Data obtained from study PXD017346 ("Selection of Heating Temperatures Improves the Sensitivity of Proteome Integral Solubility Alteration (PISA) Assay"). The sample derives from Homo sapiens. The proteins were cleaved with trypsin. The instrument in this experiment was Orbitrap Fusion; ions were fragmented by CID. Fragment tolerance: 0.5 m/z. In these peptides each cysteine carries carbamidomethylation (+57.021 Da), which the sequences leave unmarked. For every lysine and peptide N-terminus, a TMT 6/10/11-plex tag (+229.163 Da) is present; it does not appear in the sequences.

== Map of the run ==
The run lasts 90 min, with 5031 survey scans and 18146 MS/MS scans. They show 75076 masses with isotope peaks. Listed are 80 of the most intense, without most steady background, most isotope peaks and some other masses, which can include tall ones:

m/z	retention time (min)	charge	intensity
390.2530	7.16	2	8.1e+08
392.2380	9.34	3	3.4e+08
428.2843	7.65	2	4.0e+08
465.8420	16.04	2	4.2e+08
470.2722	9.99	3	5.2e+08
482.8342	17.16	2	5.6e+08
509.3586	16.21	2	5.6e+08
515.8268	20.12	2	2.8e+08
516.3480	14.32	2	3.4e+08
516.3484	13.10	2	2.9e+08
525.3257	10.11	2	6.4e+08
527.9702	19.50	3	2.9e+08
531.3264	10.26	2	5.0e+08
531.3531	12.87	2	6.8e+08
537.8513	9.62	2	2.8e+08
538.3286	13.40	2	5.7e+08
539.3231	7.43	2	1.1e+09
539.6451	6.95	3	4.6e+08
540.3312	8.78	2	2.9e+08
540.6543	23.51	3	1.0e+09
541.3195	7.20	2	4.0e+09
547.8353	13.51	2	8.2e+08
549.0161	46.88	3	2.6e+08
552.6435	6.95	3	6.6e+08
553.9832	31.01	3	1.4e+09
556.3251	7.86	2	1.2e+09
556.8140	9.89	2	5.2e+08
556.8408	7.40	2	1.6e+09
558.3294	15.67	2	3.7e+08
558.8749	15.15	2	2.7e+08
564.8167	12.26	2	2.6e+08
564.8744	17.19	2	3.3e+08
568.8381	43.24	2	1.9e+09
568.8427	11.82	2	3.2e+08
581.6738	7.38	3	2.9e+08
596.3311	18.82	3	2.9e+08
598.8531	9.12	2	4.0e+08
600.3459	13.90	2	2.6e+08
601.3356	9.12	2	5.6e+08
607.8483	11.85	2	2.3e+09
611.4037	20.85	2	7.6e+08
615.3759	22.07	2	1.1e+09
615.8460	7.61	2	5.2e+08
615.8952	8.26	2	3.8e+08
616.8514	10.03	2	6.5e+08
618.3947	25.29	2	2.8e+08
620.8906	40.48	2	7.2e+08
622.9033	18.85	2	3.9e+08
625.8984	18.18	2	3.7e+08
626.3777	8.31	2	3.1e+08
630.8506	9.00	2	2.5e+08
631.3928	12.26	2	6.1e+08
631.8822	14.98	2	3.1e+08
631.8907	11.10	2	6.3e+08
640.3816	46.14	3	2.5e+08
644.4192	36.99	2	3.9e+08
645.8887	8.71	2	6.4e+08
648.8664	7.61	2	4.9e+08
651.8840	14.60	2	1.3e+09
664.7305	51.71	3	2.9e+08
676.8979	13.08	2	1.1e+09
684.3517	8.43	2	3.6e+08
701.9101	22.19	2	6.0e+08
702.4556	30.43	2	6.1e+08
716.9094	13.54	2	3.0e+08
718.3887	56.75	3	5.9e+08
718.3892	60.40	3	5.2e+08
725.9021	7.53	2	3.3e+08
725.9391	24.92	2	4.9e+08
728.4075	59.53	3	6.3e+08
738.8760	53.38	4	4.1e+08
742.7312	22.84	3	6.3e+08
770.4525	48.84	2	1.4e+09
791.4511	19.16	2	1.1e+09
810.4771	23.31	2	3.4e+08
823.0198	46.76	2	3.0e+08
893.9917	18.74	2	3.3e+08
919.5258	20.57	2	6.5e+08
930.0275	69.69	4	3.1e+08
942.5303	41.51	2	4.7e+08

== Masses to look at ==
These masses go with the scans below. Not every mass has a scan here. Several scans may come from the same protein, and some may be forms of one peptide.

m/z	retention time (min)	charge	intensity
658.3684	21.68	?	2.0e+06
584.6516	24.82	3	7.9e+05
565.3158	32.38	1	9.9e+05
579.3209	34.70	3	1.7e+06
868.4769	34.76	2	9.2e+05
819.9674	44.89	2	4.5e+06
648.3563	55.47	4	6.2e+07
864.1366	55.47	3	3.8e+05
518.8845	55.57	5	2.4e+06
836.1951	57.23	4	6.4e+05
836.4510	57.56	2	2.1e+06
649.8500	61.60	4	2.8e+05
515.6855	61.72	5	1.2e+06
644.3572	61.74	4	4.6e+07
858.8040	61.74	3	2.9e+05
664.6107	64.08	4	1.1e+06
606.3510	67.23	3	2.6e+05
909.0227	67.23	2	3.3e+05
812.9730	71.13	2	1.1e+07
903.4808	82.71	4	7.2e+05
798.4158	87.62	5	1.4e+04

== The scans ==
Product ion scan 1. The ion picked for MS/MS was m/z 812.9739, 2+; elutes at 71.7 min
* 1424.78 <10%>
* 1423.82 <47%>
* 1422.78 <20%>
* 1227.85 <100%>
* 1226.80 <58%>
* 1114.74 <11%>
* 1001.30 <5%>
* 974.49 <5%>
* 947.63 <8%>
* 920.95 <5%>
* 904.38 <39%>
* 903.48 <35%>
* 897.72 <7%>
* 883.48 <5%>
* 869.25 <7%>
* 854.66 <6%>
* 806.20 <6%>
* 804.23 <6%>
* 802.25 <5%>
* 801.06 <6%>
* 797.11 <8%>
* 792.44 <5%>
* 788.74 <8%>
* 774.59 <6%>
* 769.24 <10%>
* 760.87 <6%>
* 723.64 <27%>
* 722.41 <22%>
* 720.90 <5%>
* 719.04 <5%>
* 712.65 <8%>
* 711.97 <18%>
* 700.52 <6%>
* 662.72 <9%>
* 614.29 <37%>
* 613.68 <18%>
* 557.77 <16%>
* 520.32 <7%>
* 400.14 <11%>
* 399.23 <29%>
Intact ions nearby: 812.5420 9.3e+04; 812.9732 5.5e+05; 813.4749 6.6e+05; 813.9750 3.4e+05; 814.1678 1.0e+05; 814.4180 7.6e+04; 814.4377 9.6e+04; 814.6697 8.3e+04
Hits:
#1 QLMVAMPLLPVPS	0.90
From: PIH1 domain-containing protein 1 (PIH1D1, Q9NWS0)
Fragment annotation:
m/z 399.23: y4+
m/z 722.41: y7+
m/z 903.48: b6+
m/z 1226.80: b9+
m/z 1422.78: b11+
m/z 400.14: y4+ 13C

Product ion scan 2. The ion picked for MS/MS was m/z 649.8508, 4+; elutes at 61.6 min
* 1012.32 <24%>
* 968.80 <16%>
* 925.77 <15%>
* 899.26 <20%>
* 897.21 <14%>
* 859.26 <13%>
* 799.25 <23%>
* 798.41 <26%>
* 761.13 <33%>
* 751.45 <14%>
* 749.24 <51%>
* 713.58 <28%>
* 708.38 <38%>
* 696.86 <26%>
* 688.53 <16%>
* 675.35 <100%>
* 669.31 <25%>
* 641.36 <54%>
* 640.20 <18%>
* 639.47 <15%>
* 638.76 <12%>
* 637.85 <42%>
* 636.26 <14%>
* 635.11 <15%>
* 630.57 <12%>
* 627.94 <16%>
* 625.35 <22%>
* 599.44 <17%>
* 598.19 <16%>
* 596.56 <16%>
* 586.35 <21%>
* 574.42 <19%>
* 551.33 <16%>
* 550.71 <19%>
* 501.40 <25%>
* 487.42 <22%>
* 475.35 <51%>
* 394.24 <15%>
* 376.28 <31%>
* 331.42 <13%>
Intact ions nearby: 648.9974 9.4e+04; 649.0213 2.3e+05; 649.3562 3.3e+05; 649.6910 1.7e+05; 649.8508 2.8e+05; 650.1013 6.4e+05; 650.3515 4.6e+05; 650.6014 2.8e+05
Hits:
#1 YMHSGPVVAMVWEGLNVVK plus a sodium ion in place of a proton (+21.982 Da), site not determined	0.90
From: Nucleoside diphosphate kinase A (NME1, P15531) (or a close relative)
Fragment annotation:
m/z 376.28: y1+
m/z 475.35: y2+
m/z 574.42: y3+
m/z 688.53: y4+
m/z 713.58: y10++
m/z 749.24: y11++
m/z 798.41: y12++
m/z 968.80: y16++
m/z 331.42: b3++
m/z 501.40: b7++
m/z 550.71: b8++
m/z 586.35: b9++
m/z 1012.32: b16++

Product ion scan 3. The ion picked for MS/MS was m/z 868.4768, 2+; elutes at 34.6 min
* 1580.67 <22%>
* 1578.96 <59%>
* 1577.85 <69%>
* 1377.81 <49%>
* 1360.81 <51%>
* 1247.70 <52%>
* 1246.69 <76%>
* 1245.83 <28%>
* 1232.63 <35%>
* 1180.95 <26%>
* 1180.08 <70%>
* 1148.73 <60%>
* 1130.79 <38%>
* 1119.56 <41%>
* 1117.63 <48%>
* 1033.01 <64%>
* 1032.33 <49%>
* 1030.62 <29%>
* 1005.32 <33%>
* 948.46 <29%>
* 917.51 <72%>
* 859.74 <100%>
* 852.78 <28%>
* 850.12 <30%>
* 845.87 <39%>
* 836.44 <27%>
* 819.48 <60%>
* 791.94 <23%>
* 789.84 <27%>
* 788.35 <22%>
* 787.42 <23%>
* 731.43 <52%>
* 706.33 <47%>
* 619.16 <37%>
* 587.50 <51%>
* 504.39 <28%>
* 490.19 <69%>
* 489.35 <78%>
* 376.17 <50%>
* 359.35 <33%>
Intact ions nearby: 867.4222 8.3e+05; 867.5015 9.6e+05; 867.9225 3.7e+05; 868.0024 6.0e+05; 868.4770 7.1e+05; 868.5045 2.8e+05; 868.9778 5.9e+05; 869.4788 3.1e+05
Hits:
#1 EMESIWNLQK	0.99
From: FMR1-interacting protein NUFIP2 (NUFIP2, Q7Z417)
Fragment annotation:
m/z 376.17: y1+
m/z 504.39: y2+
m/z 731.43: y4+
m/z 917.51: y5+
m/z 1030.62: y6+
m/z 1117.63: y7+
m/z 1246.69: y8+
m/z 1377.81: y9+
m/z 359.35: b1+
m/z 619.16: b3+
m/z 706.33: b4+
m/z 819.48: b5+
m/z 1119.56: b7+
m/z 1232.63: b8+
m/z 1360.81: b9+
m/z 859.74: precursor-H2O++
m/z 1247.70: y8+ 13C

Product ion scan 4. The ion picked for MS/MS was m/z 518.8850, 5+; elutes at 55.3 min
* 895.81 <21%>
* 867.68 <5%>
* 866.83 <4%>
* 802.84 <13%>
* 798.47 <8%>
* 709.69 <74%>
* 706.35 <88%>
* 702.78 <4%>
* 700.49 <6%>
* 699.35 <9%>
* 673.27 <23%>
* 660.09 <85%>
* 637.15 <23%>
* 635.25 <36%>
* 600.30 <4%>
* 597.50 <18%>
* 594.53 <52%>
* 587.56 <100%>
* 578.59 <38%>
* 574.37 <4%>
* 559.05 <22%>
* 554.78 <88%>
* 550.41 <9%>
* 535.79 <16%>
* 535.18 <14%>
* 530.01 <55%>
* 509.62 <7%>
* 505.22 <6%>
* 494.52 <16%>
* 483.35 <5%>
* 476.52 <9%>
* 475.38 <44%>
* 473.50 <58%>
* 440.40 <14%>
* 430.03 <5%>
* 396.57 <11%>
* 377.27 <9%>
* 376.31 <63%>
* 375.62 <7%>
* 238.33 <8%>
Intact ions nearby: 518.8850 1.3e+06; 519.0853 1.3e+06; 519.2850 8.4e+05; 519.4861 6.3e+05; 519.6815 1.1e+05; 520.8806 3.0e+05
Compared with scan 2, this peptide measures about 5.99 Da lighter. Shared peaks include scan 2's y1+, y2+ and y3+.
Hits:
#1 YM[Oxidation]HSGPVVAMVWEGLNVVK	0.95
From: Nucleoside diphosphate kinase A (NME1, P15531) (or a close relative)
Fragment annotation:
m/z 376.31: y1+
m/z 475.38: y2+
m/z 238.33: y2++
m/z 574.37: y3+
m/z 430.03: y6++
m/z 494.52: y7++
m/z 587.56: y8++
m/z 637.15: y9++
m/z 702.78: y10++
m/z 559.05: b8++
m/z 594.53: b9++
m/z 660.09: b10++
m/z 709.69: b11++
m/z 802.84: b12++
m/z 866.83: b13++
m/z 895.81: b14++
m/z 377.27: y1+ 13C
m/z 476.52: y2+ 13C

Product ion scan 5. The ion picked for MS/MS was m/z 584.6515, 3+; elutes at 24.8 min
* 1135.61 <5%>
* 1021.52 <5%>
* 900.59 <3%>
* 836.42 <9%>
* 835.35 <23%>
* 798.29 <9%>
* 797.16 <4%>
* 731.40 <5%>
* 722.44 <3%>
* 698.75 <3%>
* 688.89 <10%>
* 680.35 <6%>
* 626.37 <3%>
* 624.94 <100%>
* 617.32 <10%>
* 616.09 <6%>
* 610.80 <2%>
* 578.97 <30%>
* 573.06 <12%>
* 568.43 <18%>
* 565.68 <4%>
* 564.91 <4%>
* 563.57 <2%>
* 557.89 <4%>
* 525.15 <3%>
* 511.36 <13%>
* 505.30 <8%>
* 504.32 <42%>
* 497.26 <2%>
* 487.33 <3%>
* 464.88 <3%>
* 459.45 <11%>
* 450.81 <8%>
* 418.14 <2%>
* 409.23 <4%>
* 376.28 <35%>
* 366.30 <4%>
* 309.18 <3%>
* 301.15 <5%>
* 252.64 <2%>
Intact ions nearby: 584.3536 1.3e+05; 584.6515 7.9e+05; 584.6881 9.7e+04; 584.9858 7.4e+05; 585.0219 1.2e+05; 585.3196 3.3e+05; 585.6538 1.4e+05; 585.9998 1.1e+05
Compared with scan 3, this peptide measures about 15.99 Da heavier. Recurring here: scan 3's y1+, y2+ and y4+. Shifted by that mass: scan 3's b4+ to 722.44, b5+ to 835.35, b7+ to 1135.61.
Hits:
#1 EM[Oxidation]ESIWNLQK	0.99
From: FMR1-interacting protein NUFIP2 (NUFIP2, Q7Z417)
Fragment annotation:
m/z 376.28: y1+
m/z 504.32: y2+
m/z 252.64: y2++
m/z 309.18: y3++
m/z 731.40: y4+
m/z 366.30: y4++
m/z 459.45: y5++
m/z 722.44: b4+
m/z 835.35: b5+
m/z 418.14: b5++
m/z 1021.52: b6+
m/z 511.36: b6++
m/z 1135.61: b7+
m/z 568.43: b7++
m/z 624.94: b8++
m/z 487.33: y2-NH3+
m/z 409.23: b5-H2O++
m/z 617.32: y3+ or b3-H2O+
m/z 578.97: precursor-H2O+++
m/z 505.30: y2+ 13C
m/z 836.42: b5+ 13C

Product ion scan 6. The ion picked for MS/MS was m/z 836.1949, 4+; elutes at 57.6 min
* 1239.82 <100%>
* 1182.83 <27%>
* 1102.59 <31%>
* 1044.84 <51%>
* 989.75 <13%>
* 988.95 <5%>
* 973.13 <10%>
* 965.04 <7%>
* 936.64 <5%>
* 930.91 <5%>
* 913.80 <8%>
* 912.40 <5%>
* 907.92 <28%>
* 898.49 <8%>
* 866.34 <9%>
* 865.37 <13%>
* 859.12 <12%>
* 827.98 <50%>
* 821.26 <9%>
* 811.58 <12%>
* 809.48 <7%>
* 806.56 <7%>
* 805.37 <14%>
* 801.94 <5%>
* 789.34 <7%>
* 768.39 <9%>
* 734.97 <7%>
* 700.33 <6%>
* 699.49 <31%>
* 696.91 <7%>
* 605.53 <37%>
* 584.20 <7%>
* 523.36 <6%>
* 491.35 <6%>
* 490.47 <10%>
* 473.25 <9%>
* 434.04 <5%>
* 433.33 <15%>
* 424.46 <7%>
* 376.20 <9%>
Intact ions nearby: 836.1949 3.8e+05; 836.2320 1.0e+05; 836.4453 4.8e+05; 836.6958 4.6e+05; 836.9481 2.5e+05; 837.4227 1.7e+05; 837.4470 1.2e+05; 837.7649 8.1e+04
Hits:
#1 AGGLGINLTSANVVILHDIDCNPYNDK	0.90
From: SWI/SNF-related matrix-associated actin-dependent regulator of chromatin subfamily A containing DEAD/H box 1 (SMARCAD1, Q9H4L7)
Fragment annotation:
m/z 376.20: y1+
m/z 605.53: y3+
m/z 768.39: y4+
m/z 865.37: y5+
m/z 433.33: y5++
m/z 490.47: y6++
m/z 973.13: y14++
m/z 699.49: b13++
m/z 805.37: b15++
m/z 1044.84: b19++
m/z 1102.59: b20++
m/z 473.25: y2-H2O+
m/z 866.34: y5+ 13C

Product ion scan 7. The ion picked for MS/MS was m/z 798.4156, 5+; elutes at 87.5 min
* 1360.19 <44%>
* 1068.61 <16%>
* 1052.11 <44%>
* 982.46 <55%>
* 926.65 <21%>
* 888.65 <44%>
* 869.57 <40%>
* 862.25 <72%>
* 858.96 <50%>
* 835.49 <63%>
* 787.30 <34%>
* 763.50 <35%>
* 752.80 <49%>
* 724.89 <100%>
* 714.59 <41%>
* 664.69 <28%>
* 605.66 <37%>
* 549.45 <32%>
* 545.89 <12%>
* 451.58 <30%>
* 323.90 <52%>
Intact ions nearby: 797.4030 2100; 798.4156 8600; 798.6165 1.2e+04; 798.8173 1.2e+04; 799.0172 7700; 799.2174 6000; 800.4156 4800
Hits: unassigned

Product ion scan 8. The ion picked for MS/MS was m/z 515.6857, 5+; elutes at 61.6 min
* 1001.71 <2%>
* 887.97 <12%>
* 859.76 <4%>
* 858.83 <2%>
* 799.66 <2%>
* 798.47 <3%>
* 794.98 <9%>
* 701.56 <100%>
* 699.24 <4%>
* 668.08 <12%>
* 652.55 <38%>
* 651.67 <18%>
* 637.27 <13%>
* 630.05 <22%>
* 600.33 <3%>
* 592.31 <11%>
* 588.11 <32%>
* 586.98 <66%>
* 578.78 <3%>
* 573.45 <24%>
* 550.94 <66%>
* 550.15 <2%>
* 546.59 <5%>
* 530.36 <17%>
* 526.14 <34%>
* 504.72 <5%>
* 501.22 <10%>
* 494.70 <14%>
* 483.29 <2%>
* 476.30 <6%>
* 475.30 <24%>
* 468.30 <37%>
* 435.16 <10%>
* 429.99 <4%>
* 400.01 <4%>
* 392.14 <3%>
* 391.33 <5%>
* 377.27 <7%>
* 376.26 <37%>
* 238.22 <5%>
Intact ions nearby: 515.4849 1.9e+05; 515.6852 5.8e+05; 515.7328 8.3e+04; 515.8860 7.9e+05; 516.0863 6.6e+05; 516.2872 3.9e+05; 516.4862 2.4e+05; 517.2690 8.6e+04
Relative to scan 4, the neutral mass is about 16.00 Da lighter. Recurring here: scan 4's y1+, y2+, y2++, y6++, y7++ and y9++. Moved by the same mass, divided by the ion's charge: scan 4's b8++ to 550.94, b10++ to 651.67, b11++ to 701.56.
Hits:
#1 YMHSGPVVAMVWEGLNVVK	0.90
From: Nucleoside diphosphate kinase A (NME1, P15531) (or a close relative)
Fragment annotation:
m/z 376.26: y1+
m/z 475.30: y2+
m/z 238.22: y2++
m/z 429.99: y6++
m/z 494.70: y7++
m/z 637.27: y9++
m/z 501.22: b7++
m/z 550.94: b8++
m/z 651.67: b10++
m/z 701.56: b11++
m/z 377.27: y1+ 13C
m/z 476.30: y2+ 13C

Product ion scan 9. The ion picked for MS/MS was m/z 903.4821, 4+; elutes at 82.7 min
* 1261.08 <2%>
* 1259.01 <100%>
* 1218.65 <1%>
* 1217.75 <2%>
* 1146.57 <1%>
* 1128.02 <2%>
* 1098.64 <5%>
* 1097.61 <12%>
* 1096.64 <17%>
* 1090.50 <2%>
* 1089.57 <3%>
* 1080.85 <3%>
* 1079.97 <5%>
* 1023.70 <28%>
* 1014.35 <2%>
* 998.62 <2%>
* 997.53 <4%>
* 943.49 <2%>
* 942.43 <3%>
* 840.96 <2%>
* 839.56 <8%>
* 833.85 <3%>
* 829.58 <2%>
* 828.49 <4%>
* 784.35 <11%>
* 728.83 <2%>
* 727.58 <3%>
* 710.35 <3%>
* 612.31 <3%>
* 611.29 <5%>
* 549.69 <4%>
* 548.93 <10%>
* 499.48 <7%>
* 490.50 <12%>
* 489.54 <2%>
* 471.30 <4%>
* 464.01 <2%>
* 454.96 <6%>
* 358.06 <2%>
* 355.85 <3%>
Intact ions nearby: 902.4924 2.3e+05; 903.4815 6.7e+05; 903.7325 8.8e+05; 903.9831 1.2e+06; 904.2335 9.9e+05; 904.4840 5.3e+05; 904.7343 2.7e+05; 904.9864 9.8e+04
Hits:
#1 GPNLVESAVPEMIPPTLFGLTEFNPEIQVSR	0.90
From: RCC1-like G exchanging factor-like protein (RCC1L, Q96I51)
Fragment annotation:
m/z 828.49: y7+
m/z 942.43: y8+
m/z 1089.57: y9+
m/z 611.29: b4+
m/z 710.35: b5+
m/z 839.56: b6+
m/z 997.53: b8+
m/z 1096.64: b9+
m/z 548.93: b9++
m/z 784.35: b13++
m/z 471.30: y4-H2O+
m/z 490.50: b8-H2O++
m/z 612.31: b4+ 13C
m/z 829.58: y7+ 13C
m/z 998.62: b8+ 13C
m/z 1090.50: y9+ 13C
m/z 1097.61: b9+ 13C

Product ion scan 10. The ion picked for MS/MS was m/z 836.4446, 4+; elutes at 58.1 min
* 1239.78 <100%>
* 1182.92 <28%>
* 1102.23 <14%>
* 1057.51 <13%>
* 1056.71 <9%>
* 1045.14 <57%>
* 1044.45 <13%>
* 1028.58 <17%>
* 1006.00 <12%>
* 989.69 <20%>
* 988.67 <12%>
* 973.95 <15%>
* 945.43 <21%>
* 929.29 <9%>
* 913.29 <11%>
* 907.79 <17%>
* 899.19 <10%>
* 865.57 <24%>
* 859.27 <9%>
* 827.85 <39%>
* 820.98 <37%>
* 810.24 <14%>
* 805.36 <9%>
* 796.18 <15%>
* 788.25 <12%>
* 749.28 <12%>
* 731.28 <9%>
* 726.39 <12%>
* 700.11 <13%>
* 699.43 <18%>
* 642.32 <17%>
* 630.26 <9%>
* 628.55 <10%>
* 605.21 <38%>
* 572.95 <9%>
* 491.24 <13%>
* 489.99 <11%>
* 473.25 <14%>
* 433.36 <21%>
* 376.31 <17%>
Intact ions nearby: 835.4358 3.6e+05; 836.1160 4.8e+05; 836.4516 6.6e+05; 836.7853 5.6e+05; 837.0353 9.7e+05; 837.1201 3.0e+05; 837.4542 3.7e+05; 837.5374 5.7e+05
Hits:
#1 AGGLGINLTSANVVILHDIDCNPYNDK isolated at M+1	0.45
#2 AGGLGIN[Deamidated]LTSANVVILHDIDCNPYNDK	0.10
#3 AGGLGINLTSAN[Deamidated]VVILHDIDCNPYNDK	0.10
#4 none of these	0.35
From: SWI/SNF-related matrix-associated actin-dependent regulator of chromatin subfamily A containing DEAD/H box 1 (SMARCAD1, Q9H4L7), if the peptide is right
Fragment annotation, assuming the first:
m/z 376.31: y1+
m/z 491.24: y2+
m/z 605.21: y3+
m/z 865.57: y5+
m/z 433.36: y5++
m/z 699.43: b13++
m/z 749.28: b14++
m/z 805.36: b15++
m/z 1044.45: b19++
m/z 1102.23: b20++
m/z 473.25: y2-H2O+

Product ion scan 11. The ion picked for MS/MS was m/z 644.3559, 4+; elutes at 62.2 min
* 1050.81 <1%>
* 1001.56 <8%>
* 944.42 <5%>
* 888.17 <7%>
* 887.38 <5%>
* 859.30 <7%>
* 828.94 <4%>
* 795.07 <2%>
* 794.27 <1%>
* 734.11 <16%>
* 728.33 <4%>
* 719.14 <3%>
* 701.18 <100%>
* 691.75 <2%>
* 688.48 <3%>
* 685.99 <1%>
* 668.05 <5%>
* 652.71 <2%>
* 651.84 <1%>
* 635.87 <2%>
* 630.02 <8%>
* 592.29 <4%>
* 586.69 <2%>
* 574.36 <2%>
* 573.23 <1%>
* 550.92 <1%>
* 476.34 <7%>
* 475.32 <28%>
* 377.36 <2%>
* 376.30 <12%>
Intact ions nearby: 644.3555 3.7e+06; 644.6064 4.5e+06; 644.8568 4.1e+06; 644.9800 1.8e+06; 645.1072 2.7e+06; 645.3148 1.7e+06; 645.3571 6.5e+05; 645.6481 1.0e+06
Same neutral mass as scan 8, at another charge. Recurring here: that scan's b11++, y1+ and y2+.
Hits:
#1 YMHSGPVVAMVWEGLNVVK	0.99
From: Nucleoside diphosphate kinase A (NME1, P15531) (or a close relative)
Fragment annotation:
m/z 376.30: y1+
m/z 475.32: y2+
m/z 574.36: y3+
m/z 688.48: y4+
m/z 1001.56: b7+
m/z 701.18: b11++
m/z 887.38: b14++
m/z 377.36: y1+ 13C
m/z 476.34: y2+ 13C

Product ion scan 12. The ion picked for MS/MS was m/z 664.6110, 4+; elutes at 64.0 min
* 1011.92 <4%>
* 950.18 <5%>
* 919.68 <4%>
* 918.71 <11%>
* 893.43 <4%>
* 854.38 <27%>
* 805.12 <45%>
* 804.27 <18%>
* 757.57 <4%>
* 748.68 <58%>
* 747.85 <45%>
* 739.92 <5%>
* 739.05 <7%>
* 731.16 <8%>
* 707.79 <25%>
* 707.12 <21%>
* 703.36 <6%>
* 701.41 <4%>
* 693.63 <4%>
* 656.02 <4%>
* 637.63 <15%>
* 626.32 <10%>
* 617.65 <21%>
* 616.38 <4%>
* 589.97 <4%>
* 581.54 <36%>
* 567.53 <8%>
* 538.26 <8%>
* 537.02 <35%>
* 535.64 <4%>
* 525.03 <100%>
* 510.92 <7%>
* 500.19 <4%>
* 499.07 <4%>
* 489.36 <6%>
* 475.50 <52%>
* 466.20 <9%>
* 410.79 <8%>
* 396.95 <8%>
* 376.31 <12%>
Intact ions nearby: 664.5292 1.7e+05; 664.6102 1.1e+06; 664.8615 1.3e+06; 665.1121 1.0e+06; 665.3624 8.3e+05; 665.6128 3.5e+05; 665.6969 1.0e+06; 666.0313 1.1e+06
Hits:
#1 VHAPWEVLCTYAEIMHIK	0.99
From: Anoctamin-6 (ANO6, Q4KMQ2)
Fragment annotation:
m/z 376.31: y1+
m/z 489.36: y2+
m/z 626.32: y3+
m/z 757.57: y4+
m/z 617.65: y8++
m/z 747.85: y10++
m/z 804.27: y11++
m/z 854.38: y12++
m/z 918.71: y13++
m/z 707.12: y15+++
m/z 466.20: b2+
m/z 410.79: b5++
m/z 475.50: b6++
m/z 525.03: b7++
m/z 581.54: b8++
m/z 893.43: b13++
m/z 950.18: b14++
m/z 616.38: b4-H2O+
m/z 537.02: b3+ or y11+++

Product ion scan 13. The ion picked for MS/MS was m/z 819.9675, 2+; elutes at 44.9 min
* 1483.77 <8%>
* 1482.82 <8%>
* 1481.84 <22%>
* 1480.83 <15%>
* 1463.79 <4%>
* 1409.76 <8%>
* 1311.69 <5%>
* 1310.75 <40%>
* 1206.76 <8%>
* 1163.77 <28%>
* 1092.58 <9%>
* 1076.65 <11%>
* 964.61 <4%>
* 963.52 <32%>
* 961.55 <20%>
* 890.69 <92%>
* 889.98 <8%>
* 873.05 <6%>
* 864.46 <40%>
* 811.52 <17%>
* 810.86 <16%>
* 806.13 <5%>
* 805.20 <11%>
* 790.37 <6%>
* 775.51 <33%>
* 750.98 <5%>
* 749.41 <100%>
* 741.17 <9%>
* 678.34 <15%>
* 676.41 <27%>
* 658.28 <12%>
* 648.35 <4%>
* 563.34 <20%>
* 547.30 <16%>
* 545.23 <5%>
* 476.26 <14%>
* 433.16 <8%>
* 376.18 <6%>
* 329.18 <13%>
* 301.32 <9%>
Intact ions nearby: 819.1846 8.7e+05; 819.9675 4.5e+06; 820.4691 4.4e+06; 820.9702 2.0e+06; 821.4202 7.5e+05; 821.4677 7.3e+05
Hits: unassigned

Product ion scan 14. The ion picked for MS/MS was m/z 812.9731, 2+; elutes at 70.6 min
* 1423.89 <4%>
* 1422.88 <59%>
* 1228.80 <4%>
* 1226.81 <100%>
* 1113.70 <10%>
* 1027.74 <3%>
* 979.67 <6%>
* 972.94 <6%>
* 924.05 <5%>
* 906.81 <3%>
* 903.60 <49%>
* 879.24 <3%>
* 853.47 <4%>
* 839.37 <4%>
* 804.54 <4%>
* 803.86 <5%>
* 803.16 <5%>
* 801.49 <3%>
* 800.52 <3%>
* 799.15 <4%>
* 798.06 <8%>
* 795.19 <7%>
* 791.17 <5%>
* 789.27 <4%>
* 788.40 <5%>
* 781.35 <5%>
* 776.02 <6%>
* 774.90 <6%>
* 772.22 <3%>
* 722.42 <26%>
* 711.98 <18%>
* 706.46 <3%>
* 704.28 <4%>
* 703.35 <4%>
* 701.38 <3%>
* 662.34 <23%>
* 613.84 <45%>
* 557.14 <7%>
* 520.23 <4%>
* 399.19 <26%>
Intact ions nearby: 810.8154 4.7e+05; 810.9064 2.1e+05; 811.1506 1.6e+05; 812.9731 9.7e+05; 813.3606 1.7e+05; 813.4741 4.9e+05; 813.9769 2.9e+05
The same precursor as scan 1. Recurring here: that scan's b6+, b9+, b11+, y4+ and y7+.
Hits:
#1 QLMVAMPLLPVPS	0.99
From: PIH1 domain-containing protein 1 (PIH1D1, Q9NWS0)
Fragment annotation:
m/z 399.19: y4+
m/z 722.42: y7+
m/z 853.47: y8+
m/z 701.38: b4+
m/z 903.60: b6+
m/z 1113.70: b8+
m/z 1226.81: b9+
m/z 1422.88: b11+
m/z 1423.89: b11+ 13C

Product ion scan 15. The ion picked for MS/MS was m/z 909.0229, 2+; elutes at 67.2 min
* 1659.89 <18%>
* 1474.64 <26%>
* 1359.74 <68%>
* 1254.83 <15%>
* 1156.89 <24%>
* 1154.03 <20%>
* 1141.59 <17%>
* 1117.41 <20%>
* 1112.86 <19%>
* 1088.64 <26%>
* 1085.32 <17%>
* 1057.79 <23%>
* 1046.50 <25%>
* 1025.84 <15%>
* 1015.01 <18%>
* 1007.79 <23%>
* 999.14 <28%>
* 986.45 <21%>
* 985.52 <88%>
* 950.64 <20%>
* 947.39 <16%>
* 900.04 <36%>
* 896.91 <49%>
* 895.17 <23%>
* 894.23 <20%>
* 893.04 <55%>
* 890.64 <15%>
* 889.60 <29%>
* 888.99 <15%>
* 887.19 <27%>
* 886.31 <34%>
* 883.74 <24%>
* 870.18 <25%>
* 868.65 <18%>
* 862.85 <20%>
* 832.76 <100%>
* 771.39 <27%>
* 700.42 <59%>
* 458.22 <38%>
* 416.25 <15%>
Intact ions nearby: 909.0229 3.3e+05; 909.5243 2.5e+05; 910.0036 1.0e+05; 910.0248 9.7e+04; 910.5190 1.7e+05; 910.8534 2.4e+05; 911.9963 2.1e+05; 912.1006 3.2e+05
Hits:
#1 LDLEAVDGVIFQLR	0.99
From: Isoform 1 of Putative E3 ubiquitin-protein ligase UNKL (UNKL, Q9H9P5-1) (or a close relative)
Fragment annotation:
m/z 416.25: y3+
m/z 832.76: y7+
m/z 947.39: y8+
m/z 1046.50: y9+
m/z 1117.41: y10+
m/z 1359.74: y12+
m/z 1474.64: y13+
m/z 458.22: b2+
m/z 700.42: b4+
m/z 771.39: b5+
m/z 985.52: b7+
m/z 1141.59: b9+
m/z 1254.83: b10+
m/z 900.04: precursor-H2O++
m/z 986.45: b7+ 13C

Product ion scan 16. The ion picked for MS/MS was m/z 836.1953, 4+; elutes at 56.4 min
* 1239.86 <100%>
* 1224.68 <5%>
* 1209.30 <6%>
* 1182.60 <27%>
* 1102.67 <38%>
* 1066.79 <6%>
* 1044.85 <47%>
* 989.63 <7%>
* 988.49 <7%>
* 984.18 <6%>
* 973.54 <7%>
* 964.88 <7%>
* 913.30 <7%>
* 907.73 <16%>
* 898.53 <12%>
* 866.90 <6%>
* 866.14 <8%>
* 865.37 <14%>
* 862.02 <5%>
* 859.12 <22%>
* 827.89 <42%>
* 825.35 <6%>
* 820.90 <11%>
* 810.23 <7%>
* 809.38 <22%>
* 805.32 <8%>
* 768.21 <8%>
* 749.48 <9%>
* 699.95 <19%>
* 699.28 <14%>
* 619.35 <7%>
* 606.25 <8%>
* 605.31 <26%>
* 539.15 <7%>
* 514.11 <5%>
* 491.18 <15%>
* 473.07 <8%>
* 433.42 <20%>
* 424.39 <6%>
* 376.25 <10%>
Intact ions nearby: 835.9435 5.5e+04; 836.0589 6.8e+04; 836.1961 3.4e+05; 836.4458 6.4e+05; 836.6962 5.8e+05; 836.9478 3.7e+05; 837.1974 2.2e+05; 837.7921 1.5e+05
The same precursor as scan 6. Recurring here: that scan's b13++, b15++, b19++, y1+, y3+, y4+, y5+ and y5++.
Hits:
#1 AGGLGINLTSANVVILHDIDCNPYNDK	0.90
From: SWI/SNF-related matrix-associated actin-dependent regulator of chromatin subfamily A containing DEAD/H box 1 (SMARCAD1, Q9H4L7)
Fragment annotation:
m/z 376.25: y1+
m/z 491.18: y2+
m/z 605.31: y3+
m/z 768.21: y4+
m/z 865.37: y5+
m/z 433.42: y5++
m/z 1209.30: y19++
m/z 699.28: b13++
m/z 805.32: b15++
m/z 862.02: b16++
m/z 988.49: b18++
m/z 1044.85: b19++
m/z 1182.60: b21++
m/z 606.25: y3+ 13C

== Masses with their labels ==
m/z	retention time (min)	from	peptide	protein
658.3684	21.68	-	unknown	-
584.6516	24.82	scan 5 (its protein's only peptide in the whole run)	EM[Oxidation]ESIWNLQK	NUFIP2 (rests on one peptide)
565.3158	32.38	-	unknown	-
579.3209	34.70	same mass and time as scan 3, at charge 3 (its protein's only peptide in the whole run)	EMESIWNLQK	NUFIP2 (rests on one peptide)
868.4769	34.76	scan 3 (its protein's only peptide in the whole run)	EMESIWNLQK	NUFIP2 (rests on one peptide)
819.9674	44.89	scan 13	unknown	-
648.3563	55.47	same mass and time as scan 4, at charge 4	YM[Oxidation]HSGPVVAMVWEGLNVVK	NME1 (or a close relative)
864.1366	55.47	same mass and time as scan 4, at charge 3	YM[Oxidation]HSGPVVAMVWEGLNVVK	NME1 (or a close relative)
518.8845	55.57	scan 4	YM[Oxidation]HSGPVVAMVWEGLNVVK	NME1 (or a close relative)
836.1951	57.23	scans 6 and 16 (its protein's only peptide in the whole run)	AGGLGINLTSANVVILHDIDCNPYNDK	SMARCAD1 (rests on one peptide)
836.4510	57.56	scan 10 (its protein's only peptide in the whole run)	AGGLGINLTSANVVILHDIDCNPYNDK isolated at M+1 (only a guess)	SMARCAD1, if the peptide is right (rests on one peptide)
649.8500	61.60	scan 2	YMHSGPVVAMVWEGLNVVK + a sodium ion in place of a proton (+21.982 Da) (site open)	NME1 (or a close relative)
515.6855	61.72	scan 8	YMHSGPVVAMVWEGLNVVK	NME1 (or a close relative)
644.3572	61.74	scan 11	YMHSGPVVAMVWEGLNVVK	NME1 (or a close relative)
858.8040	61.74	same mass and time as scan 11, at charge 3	YMHSGPVVAMVWEGLNVVK	NME1 (or a close relative)
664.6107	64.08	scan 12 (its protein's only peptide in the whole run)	VHAPWEVLCTYAEIMHIK	ANO6 (rests on one peptide)
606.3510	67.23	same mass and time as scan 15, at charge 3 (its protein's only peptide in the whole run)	LDLEAVDGVIFQLR	UNKL (or a close relative) (rests on one peptide)
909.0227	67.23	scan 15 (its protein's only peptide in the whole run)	LDLEAVDGVIFQLR	UNKL (or a close relative) (rests on one peptide)
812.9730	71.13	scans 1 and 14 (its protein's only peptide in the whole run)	QLMVAMPLLPVPS	PIH1D1 (rests on one peptide)
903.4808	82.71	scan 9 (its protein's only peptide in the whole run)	GPNLVESAVPEMIPPTLFGLTEFNPEIQVSR	RCC1L (rests on one peptide)
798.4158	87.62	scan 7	unknown	-